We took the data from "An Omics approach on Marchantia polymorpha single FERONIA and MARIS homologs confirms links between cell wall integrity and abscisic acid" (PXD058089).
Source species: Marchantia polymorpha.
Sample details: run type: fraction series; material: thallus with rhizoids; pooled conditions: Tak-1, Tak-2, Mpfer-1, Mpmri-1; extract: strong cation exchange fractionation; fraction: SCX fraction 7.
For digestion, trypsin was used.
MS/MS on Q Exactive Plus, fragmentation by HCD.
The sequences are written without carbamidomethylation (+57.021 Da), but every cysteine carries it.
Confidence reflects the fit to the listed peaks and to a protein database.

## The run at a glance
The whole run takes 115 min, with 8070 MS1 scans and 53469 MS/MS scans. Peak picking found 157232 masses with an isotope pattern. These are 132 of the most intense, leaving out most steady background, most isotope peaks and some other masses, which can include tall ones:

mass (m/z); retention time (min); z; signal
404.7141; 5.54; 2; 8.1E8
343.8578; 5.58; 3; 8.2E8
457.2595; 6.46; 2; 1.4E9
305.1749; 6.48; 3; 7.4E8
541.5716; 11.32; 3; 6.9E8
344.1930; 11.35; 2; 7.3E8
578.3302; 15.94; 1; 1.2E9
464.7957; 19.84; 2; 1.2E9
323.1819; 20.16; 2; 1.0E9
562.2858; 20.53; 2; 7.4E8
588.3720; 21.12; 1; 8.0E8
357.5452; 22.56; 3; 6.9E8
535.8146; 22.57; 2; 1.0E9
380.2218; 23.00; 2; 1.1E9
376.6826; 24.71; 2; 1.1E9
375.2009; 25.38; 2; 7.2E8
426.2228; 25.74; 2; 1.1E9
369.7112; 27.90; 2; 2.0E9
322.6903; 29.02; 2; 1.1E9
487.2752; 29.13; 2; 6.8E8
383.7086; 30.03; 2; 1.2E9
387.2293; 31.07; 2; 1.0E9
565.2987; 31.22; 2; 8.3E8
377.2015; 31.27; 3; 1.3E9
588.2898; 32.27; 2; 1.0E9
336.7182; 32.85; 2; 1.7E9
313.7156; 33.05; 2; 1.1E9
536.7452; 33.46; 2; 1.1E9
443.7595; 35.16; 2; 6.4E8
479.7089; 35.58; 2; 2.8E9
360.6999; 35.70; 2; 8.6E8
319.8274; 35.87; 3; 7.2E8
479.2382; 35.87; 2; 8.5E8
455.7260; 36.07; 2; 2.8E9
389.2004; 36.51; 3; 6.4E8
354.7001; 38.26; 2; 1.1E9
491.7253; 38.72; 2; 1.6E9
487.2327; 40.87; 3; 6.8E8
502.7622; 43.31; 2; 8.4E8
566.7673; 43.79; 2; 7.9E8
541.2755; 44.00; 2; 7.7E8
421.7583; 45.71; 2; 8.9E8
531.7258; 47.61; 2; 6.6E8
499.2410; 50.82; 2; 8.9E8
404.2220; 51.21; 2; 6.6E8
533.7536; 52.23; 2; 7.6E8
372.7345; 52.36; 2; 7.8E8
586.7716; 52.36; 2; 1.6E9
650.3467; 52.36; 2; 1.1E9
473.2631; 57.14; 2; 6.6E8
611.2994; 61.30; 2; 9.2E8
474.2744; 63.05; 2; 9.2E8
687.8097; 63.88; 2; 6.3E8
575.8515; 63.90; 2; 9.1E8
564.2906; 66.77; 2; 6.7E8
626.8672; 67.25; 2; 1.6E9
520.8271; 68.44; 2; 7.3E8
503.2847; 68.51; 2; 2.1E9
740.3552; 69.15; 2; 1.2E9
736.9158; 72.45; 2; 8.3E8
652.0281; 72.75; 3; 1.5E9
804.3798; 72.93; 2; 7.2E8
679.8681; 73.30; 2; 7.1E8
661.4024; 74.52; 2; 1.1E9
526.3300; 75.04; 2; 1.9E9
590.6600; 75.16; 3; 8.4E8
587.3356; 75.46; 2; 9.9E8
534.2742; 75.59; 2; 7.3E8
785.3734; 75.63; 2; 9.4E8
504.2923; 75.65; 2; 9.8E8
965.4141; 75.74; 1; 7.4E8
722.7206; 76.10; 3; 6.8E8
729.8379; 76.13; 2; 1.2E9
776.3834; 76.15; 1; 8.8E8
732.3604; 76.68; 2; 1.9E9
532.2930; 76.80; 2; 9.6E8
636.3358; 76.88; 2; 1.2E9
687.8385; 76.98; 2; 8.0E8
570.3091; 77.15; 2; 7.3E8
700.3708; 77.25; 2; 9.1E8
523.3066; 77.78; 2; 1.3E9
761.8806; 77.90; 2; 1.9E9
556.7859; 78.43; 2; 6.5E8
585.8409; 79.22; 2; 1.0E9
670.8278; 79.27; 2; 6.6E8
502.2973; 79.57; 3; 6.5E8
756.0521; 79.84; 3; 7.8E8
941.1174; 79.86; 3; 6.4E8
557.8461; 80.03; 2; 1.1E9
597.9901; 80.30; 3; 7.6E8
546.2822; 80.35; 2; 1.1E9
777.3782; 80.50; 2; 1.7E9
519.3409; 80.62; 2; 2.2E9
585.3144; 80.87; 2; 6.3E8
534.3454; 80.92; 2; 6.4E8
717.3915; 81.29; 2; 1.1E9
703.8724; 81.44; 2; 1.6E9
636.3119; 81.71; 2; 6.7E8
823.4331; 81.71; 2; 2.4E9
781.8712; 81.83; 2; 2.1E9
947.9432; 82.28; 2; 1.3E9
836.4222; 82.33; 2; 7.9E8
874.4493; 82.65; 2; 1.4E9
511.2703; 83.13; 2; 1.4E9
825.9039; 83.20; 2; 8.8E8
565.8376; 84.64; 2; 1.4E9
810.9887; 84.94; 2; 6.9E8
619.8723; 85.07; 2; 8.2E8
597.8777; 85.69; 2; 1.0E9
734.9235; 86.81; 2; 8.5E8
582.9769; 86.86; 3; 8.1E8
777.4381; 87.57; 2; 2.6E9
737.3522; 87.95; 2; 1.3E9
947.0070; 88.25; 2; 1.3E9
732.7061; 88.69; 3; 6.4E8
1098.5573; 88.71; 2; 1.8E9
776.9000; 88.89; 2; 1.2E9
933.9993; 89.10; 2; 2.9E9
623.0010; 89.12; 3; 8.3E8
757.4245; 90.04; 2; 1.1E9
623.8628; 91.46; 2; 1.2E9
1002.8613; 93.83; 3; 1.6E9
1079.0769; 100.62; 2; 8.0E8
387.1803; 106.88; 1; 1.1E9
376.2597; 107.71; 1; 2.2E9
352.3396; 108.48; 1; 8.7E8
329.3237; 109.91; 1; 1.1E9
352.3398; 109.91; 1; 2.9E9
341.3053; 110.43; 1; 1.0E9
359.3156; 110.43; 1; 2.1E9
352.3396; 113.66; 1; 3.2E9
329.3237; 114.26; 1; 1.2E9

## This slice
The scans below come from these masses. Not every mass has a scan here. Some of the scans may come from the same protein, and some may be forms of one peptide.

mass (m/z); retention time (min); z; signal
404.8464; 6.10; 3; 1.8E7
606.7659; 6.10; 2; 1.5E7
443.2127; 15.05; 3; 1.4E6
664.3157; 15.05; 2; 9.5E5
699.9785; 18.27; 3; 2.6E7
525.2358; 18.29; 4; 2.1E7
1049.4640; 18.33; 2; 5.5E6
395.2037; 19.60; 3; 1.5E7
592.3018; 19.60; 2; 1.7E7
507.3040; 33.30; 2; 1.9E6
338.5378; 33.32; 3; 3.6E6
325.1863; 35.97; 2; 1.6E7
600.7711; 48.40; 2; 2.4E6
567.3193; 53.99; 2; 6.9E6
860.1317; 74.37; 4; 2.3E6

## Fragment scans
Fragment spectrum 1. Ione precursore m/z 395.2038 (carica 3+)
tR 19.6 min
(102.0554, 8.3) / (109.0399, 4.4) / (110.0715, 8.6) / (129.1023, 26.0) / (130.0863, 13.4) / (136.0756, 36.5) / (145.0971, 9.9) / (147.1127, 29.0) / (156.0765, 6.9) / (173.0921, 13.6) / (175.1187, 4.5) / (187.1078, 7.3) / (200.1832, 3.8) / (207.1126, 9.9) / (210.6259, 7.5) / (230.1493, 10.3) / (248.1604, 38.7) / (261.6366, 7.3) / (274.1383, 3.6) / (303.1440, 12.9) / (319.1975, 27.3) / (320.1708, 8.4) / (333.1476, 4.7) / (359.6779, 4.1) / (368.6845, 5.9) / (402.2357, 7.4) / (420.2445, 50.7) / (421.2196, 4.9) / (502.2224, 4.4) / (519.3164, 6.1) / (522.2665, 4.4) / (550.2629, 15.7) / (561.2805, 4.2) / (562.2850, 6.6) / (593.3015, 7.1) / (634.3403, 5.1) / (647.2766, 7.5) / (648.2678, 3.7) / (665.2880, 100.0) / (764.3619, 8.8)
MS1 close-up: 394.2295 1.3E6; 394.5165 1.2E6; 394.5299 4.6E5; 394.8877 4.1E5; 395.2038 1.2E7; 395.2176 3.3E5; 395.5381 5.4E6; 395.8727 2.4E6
Call: YRTEDVTATK
Probability: 0.99
Protein: RNA helicase (Mp_7g14570, A0AAF6BZL1)
Interpreted peaks: 102.0554 imm(E); 129.1023 y1-H2O+; 130.0863 y1-NH3+; 136.0756 imm(Y); 145.0971 int. TA-CO; 147.1127 y1+; 173.0921 int. TA; 210.6259 y4++; 230.1493 y2-H2O+; 248.1604 y2+; 274.1383 int. TAT; 303.1440 b2-NH3+; 319.1975 y3+; 320.1708 b2+; 333.1476 b5++; 402.2357 y4-H2O+; 420.2445 y4+; 421.2196 b3+; 502.2224 int. RTED; 519.3164 y5+; 522.2665 a4+; 550.2629 b4+; 634.3403 y6+; 647.2766 b5-H2O+; 648.2678 b5-NH3+; 665.2880 b5+; 764.3619 b6+

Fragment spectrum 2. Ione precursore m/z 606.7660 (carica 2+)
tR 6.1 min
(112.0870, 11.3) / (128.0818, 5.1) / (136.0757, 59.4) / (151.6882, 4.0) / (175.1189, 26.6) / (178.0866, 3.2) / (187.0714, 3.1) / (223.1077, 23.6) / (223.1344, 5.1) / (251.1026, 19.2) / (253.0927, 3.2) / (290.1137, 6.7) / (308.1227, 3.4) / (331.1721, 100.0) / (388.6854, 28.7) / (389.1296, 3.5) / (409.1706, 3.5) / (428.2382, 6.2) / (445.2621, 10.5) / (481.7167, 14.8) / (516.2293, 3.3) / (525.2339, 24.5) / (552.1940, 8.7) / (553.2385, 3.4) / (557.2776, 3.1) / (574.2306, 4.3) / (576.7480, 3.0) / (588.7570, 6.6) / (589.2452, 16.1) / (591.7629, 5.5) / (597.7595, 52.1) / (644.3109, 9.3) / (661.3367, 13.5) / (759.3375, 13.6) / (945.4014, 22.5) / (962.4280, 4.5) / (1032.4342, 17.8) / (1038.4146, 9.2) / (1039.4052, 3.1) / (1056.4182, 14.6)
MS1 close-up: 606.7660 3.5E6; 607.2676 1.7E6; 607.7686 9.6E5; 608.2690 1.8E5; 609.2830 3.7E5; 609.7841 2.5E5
Call: YSGEDSENRR
Probability: 0.99
Protein: Uncharacterized protein (AXG93_1998s1250, A0A176VPV7)
Interpreted peaks: 112.0870 imm(R-NH3); 136.0757 imm(Y); 175.1189 y1+; 187.0714 int. GE; 223.1077 a2+; 251.1026 b2+; 290.1137 b3-H2O+; 308.1227 b3+; 331.1721 y5++; 388.6854 y6++; 389.1296 int. SGED; 428.2382 y3-NH3+; 445.2621 y3+; 481.7167 y8++; 516.2293 y9-H2O++; 525.2339 y9++; 552.1940 b5+; 557.2776 y4-NH3+; 597.7595 parent-H2O++; 644.3109 y5-NH3+; 661.3367 y5+; 759.3375 y6-NH3+; 945.4014 y8-NH3+; 962.4280 y8+; 1032.4342 y9-NH3+; 1038.4146 b9+

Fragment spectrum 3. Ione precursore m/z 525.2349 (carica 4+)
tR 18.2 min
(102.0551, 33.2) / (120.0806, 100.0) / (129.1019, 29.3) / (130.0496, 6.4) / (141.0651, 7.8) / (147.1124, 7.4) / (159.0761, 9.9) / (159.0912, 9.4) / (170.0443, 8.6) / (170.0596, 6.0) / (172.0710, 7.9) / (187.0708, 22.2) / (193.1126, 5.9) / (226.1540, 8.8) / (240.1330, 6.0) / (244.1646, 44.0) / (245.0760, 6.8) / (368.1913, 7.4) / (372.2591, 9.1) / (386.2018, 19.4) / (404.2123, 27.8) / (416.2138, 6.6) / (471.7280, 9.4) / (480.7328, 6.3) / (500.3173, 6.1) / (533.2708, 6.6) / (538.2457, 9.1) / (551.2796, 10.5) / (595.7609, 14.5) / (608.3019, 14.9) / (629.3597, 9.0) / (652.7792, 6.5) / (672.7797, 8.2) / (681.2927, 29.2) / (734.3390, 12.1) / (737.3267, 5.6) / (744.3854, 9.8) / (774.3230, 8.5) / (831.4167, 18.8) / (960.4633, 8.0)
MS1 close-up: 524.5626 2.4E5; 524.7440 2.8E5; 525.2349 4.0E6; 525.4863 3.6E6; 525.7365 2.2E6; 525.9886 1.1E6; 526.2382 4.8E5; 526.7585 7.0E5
Call: KTSSFGEGNDDESDEQKPK
Probability: 0.99
Protein: Uncharacterized protein (AXG93_1998s1250, A0A176VPV7)
Interpreted peaks: 102.0551 imm(E); 120.0806 imm(F); 129.1019 y1-H2O+; 147.1124 y1+; 159.0761 int. GE-CO; 172.0710 int. GN; 187.0708 int. GE; 226.1540 y2-H2O+; 244.1646 y2+; 245.0760 int. DE; 372.2591 y3+; 386.2018 b4-H2O+; 404.2123 b4+; 416.2138 y7++; 471.7280 y8-H2O++; 480.7328 y8++; 500.3173 y4+; 533.2708 b5-H2O+; 538.2457 y9++; 551.2796 b5+; 595.7609 y10++; 608.3019 b6+; 629.3597 y5+; 652.7792 y11++; 672.7797 y12-NH3++; 681.2927 y12++; 744.3854 y6+; 774.3230 y14++; 831.4167 y7+; 960.4633 y8+

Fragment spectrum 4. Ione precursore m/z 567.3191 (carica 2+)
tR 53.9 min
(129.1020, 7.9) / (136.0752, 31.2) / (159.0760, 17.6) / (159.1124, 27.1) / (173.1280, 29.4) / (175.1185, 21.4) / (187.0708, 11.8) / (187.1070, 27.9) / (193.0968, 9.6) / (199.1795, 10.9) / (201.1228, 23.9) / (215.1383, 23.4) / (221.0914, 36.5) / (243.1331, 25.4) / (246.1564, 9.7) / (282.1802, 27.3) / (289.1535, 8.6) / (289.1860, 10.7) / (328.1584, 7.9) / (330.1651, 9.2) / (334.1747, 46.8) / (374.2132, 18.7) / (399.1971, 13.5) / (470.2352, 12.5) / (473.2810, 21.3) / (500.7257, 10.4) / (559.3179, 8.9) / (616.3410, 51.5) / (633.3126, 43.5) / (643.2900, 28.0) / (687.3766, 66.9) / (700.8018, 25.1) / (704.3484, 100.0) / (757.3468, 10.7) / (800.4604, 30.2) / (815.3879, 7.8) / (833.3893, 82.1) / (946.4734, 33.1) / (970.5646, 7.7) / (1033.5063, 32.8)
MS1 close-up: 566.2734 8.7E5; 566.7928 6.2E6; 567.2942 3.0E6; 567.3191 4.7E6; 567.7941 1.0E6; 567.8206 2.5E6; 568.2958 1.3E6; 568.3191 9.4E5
Call: YGLLAGGAAAAAK
Probability: 0.99
Protein: Enoyl reductase (ER) domain-containing protein (Mp_3g19030, A0AAF6B2E1)
Interpreted peaks: 129.1020 y1-H2O+; 136.0752 imm(Y); 193.0968 a2+; 201.1228 y2-NH3+; 221.0914 b2+; 289.1860 y3+; 334.1747 b3+; 559.3179 y7+; 616.3410 y8+; 687.3766 y9+; 800.4604 y10+; 970.5646 y12+
Probably co-isolated: VSLEACVQAR (2+), giving 175.1185 y1+; 187.1070 b2+; 246.1564 y2+; 374.2132 y3+; 473.2810 y4+; 633.3126 y5+; 704.3484 y6+; 833.3893 y7+; 946.4734 y8+; 1033.5063 y9+

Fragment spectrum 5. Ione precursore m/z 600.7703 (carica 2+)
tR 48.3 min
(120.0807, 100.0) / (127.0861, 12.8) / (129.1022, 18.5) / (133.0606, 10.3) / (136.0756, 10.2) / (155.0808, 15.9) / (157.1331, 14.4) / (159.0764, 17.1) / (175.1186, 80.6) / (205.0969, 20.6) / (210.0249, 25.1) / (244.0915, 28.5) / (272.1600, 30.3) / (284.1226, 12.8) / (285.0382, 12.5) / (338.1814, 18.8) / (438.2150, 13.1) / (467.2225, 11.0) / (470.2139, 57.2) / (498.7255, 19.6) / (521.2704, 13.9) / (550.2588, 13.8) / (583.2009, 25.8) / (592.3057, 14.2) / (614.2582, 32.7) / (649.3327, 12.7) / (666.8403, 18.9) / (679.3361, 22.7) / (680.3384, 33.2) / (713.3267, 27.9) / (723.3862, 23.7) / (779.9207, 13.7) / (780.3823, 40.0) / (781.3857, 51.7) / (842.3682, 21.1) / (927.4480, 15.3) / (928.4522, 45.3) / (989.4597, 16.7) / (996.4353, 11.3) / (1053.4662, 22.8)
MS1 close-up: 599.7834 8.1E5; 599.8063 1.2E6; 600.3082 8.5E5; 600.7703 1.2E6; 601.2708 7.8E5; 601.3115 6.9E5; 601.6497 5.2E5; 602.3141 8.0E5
Call: FGGPEVM[Oxidation]EYR
Probability: 0.99
Protein: Enoyl reductase (ER) domain-containing protein (Mp_3g19030, A0AAF6B2E1)
Interpreted peaks: 120.0807 imm(F); 127.0861 int. GP-CO; 136.0756 imm(Y); 155.0808 int. GP; 175.1186 y1+; 205.0969 b2+; 284.1226 int. GPE; 338.1814 y2+; 438.2150 y7-CH4SO++; 467.2225 y3+; 470.2139 y7++; 498.7255 y8++; 550.2588 y4-CH4SO+; 614.2582 y4+; 649.3327 y5-CH4SO+; 713.3267 y5+; 842.3682 y6+; 989.4597 y9-CH4SO+; 996.4353 y8+; 1053.4662 y9+
Probably co-isolated: TGLFTSAATSSR (2+), giving 159.0764 b2+; 272.1600 b3+; 521.2704 y5+; 592.3057 y6+; 679.3361 y7+; 780.3823 y8+; 927.4480 y9+

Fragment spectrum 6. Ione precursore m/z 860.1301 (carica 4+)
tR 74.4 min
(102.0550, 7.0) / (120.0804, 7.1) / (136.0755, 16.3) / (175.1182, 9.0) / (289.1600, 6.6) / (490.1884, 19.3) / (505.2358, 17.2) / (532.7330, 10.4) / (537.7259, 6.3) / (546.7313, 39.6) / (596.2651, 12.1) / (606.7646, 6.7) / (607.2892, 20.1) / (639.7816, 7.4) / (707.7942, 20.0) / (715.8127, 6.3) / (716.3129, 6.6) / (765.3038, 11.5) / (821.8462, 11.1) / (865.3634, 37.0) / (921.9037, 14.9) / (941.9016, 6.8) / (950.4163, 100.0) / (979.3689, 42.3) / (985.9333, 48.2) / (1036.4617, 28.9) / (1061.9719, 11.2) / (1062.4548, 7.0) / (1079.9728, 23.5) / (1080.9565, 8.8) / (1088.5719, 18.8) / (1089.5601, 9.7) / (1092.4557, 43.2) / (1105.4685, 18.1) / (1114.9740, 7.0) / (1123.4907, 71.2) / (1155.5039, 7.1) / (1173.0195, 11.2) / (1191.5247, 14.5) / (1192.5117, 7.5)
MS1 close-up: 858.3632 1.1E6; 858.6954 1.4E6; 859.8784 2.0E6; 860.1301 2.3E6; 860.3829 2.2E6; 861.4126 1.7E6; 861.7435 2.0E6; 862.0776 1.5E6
Call: YGRNDDEELVSSTAGLSLDSDRYSGEDSENR as its M+1 isotope
Probability: 0.99
Protein: Uncharacterized protein (AXG93_1998s1250, A0A176VPV7)
Interpreted peaks: 102.0550 imm(E); 136.0755 imm(Y); 175.1182 y1+; 289.1600 y2+; 490.1884 b8++; 505.2358 y4+; 537.7259 b9-H2O++; 546.7313 b9++; 596.2651 b10++; 606.7646 y10++; 639.7816 b11++; 707.7942 y12++; 765.3038 y13++; 821.8462 y14++; 865.3634 y15++; 921.9037 y16++; 941.9016 y17-NH3++; 950.4163 y17++; 979.3689 b8+; 985.9333 y18++; 1036.4617 y19++; 1079.9728 y20++; 1092.4557 b9+; 1114.9740 y21-NH3++; 1123.4907 y21++; 1173.0195 y22++; 1191.5247 b10+

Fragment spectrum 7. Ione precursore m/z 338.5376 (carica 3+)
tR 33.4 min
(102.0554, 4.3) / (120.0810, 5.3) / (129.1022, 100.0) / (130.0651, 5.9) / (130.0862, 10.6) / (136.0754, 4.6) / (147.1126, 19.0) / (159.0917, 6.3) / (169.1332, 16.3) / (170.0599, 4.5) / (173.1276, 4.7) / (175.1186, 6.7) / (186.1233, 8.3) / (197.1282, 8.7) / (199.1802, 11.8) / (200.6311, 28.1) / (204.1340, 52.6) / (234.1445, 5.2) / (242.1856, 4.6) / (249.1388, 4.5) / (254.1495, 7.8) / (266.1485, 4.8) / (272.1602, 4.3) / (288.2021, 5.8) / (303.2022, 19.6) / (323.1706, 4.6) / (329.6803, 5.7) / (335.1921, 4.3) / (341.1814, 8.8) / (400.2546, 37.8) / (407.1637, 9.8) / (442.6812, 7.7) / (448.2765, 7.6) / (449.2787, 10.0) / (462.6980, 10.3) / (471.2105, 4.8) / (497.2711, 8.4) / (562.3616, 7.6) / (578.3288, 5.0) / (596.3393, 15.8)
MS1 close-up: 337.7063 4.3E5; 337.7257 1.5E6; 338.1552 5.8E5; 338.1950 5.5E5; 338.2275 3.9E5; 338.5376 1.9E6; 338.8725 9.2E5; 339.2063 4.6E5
Call: EGSLKVPVGK
Probability: 0.90
Protein: Enoyl reductase (ER) domain-containing protein (Mp_3g19030, A0AAF6B2E1)
Interpreted peaks: 102.0554 a1+; 129.1022 y1-H2O+; 130.0862 y1-NH3+; 147.1126 y1+; 186.1233 y2-H2O+; 200.6311 y4++; 204.1340 y2+; 249.1388 b5-H2O++; 254.1495 int. PVG; 303.2022 y3+; 400.2546 y4+; 497.2711 b5-H2O+; 596.3393 b6-H2O+

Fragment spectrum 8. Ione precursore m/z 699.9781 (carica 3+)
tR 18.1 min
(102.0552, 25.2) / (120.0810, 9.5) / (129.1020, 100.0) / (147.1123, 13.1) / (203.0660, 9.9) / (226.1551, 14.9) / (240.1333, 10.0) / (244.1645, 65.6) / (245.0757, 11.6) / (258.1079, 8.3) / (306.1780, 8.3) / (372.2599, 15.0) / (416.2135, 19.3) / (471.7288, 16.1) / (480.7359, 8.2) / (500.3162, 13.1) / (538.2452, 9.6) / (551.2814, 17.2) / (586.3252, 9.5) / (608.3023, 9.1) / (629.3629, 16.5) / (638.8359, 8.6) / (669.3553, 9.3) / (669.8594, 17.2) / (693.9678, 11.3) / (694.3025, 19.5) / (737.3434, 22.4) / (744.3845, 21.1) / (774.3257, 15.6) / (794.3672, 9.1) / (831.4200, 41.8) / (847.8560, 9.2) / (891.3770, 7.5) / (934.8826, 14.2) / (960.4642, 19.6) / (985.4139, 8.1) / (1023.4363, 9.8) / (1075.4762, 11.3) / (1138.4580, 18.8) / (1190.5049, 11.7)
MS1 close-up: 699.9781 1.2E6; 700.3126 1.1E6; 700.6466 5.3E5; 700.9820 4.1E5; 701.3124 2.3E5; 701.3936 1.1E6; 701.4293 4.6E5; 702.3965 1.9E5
Same neutral mass as scan 3, at another charge and at about the same time. Recurring here: scan 3's y5+, y6+, y7+, y7++, y8+, y8++, y9++ and y14++.
Call: KTSSFGEGNDDESDEQKPK
Probability: 0.99
Protein: Uncharacterized protein (AXG93_1998s1250, A0A176VPV7)
Interpreted peaks: 102.0552 imm(E); 120.0810 imm(F); 129.1020 y1-H2O+; 147.1123 y1+; 203.0660 int. SD; 226.1551 y2-H2O+; 244.1645 y2+; 245.0757 int. DE; 258.1079 int. EQ; 306.1780 y5-H2O++; 372.2599 y3+; 416.2135 y7++; 471.7288 y8-H2O++; 480.7359 y8++; 500.3162 y4+; 538.2452 y9++; 551.2814 b5+; 608.3023 b6+; 629.3629 y5+; 693.9678 parent-H2O+++; 694.3025 parent-NH3+++; 737.3434 b7+; 744.3845 y6+; 774.3257 y14++; 794.3672 b8+; 831.4200 y7+; 847.8560 y15++; 891.3770 y16++; 934.8826 y17++; 960.4642 y8+; 985.4139 y18++; 1023.4363 b10+; 1075.4762 y9+; 1138.4580 b11+; 1190.5049 y10+

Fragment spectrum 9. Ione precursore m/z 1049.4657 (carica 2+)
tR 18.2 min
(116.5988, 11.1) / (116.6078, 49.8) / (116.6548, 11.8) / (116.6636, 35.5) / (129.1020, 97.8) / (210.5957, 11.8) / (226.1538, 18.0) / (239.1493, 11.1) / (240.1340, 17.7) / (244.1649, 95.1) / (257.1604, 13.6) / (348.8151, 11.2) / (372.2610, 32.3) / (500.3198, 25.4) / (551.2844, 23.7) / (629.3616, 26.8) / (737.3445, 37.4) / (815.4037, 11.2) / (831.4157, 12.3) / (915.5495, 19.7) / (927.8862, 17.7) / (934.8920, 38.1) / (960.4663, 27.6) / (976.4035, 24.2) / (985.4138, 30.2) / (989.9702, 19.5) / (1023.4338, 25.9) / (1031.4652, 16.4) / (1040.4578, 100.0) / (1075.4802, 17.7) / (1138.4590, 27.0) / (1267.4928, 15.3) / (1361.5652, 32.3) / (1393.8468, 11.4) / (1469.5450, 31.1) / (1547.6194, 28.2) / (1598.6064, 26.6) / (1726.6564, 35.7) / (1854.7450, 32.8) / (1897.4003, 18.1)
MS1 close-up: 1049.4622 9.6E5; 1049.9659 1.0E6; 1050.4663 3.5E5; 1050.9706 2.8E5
The same neutral mass as scan 8, at another charge and at about the same time. Recurring here: scan 8's y3+, y4+, y5+, y7+, y8+, y9+, y17++ and y18++.
Call: KTSSFGEGNDDESDEQKPK
Probability: 0.99
Protein: Uncharacterized protein (AXG93_1998s1250, A0A176VPV7)
Interpreted peaks: 129.1020 y1-H2O+; 226.1538 y2-H2O+; 244.1649 y2+; 257.1604 int. QK; 372.2610 y3+; 500.3198 y4+; 551.2844 b5+; 629.3616 y5+; 737.3445 b7+; 831.4157 y7+; 927.8862 b17++; 934.8920 y17++; 960.4663 y8+; 976.4035 b18++; 985.4138 y18++; 1023.4338 b10+; 1040.4578 parent-H2O++; 1075.4802 y9+; 1138.4590 b11+; 1267.4928 b12+; 1361.5652 y12+; 1469.5450 b14+; 1547.6194 y14+; 1598.6064 b15+; 1726.6564 b16+; 1854.7450 b17+

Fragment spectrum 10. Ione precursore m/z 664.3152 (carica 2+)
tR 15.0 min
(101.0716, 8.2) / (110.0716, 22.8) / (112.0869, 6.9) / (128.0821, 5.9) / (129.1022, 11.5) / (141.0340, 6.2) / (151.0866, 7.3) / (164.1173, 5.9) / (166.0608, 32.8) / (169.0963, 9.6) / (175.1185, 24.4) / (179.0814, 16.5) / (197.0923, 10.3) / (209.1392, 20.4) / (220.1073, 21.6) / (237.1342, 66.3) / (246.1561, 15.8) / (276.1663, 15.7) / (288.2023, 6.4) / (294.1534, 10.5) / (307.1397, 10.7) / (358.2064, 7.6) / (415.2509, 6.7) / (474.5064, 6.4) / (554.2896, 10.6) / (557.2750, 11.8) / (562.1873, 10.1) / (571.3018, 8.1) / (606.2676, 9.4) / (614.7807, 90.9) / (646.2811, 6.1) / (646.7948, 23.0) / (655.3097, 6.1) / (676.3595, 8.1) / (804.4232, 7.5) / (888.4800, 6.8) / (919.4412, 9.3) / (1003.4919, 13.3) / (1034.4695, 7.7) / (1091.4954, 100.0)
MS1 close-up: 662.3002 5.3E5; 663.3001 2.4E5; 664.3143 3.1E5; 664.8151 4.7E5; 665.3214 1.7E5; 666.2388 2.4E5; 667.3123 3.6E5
Call: VHGDDQTAVETR
Probability: 0.99
Protein: non-specific serine/threonine protein kinase (AXG93_402s1230, A0A176WC02)
Interpreted peaks: 101.0716 imm(Q); 110.0716 imm(H); 112.0869 imm(R-NH3); 175.1185 y1+; 209.1392 a2+; 237.1342 b2+; 276.1663 y2+; 294.1534 b3+; 606.2676 y11-NH3++; 614.7807 y11++; 655.3097 parent-H2O++; 676.3595 y6+; 804.4232 y7+; 919.4412 y8+; 1034.4695 y9+; 1091.4954 y10+

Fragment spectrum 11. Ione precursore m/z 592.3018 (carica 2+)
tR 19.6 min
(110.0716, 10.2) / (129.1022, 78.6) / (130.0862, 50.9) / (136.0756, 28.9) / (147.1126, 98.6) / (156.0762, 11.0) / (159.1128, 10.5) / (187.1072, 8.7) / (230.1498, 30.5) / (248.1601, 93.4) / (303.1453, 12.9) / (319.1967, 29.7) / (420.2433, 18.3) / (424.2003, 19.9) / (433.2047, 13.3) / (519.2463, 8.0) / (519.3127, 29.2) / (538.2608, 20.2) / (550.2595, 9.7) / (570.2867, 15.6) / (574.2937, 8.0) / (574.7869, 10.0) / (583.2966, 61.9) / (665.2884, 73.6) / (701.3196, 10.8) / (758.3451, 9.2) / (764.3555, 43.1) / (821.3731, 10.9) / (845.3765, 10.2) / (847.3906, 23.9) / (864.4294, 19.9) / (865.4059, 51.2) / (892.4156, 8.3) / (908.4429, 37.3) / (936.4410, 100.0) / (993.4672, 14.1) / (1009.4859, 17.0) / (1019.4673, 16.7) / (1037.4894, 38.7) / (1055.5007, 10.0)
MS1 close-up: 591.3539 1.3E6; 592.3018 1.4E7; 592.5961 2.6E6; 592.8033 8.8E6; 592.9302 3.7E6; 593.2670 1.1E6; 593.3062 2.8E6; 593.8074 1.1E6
The same neutral mass as scan 1, at another charge and at about the same time. Shared peaks include scan 1's b4+, b5+, b6+, y1+, y2+, y3+, y4+ and y5+.
Call: YRTEDVTATK
Probability: 0.99
Protein: RNA helicase (Mp_7g14570, A0AAF6BZL1)
Interpreted peaks: 129.1022 y1-H2O+; 130.0862 y1-NH3+; 136.0756 imm(Y); 147.1126 y1+; 230.1498 y2-H2O+; 248.1601 y2+; 303.1453 b2-NH3+; 319.1967 y3+; 420.2433 y4+; 424.2003 b7-H2O++; 433.2047 b7++; 519.2463 b9++; 519.3127 y5+; 550.2595 b4+; 583.2966 parent-H2O++; 665.2884 b5+; 764.3555 b6+; 847.3906 b7-H2O+; 864.4294 y8+; 865.4059 b7+; 908.4429 a8+; 936.4410 b8+; 1037.4894 b9+
Probably co-isolated: KKDEDEGESGYGGYGGK (3+), giving 538.2608 y6+; 701.3196 y7+; 758.3451 y8+; 845.3765 y9+

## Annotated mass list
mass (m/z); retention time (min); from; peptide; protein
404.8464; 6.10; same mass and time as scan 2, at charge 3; YSGEDSENRR; Uncharacterized protein (A0A176VPV7)
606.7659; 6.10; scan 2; YSGEDSENRR; Uncharacterized protein (A0A176VPV7)
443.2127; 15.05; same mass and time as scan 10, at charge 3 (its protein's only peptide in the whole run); VHGDDQTAVETR; non-specific serine/threonine protein kinase (A0A176WC02) (rests on one peptide)
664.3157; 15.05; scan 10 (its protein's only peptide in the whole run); VHGDDQTAVETR; non-specific serine/threonine protein kinase (A0A176WC02) (rests on one peptide)
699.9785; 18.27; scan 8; KTSSFGEGNDDESDEQKPK; Uncharacterized protein (A0A176VPV7)
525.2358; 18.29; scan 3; KTSSFGEGNDDESDEQKPK; Uncharacterized protein (A0A176VPV7)
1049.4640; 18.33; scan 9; KTSSFGEGNDDESDEQKPK; Uncharacterized protein (A0A176VPV7)
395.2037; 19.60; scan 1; YRTEDVTATK; RNA helicase (A0AAF6BZL1)
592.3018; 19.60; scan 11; YRTEDVTATK; RNA helicase (A0AAF6BZL1)
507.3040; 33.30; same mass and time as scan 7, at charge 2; EGSLKVPVGK; Enoyl reductase (ER) domain-containing protein (A0AAF6B2E1)
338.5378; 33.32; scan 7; EGSLKVPVGK; Enoyl reductase (ER) domain-containing protein (A0AAF6B2E1)
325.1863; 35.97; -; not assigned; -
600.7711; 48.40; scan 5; FGGPEVM[Oxidation]EYR; Enoyl reductase (ER) domain-containing protein (A0AAF6B2E1)
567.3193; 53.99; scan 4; YGLLAGGAAAAAK; Enoyl reductase (ER) domain-containing protein (A0AAF6B2E1)
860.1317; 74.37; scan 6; YGRNDDEELVSSTAGLSLDSDRYSGEDSENR as its M+1 isotope; Uncharacterized protein (A0A176VPV7)

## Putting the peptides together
- Scans 2, 3, 6, 8 and 9: 3 peptides of Uncharacterized protein (AXG93_1998s1250, A0A176VPV7). These scans cover residues 337-355 and 414-445 of its 563 residues.
- Scans 4, 5 and 7: 3 peptides of Enoyl reductase (ER) domain-containing protein (Mp_3g19030, A0AAF6B2E1). These scans cover residues 38-47, 279-291 and 328-337 of its 365 residues.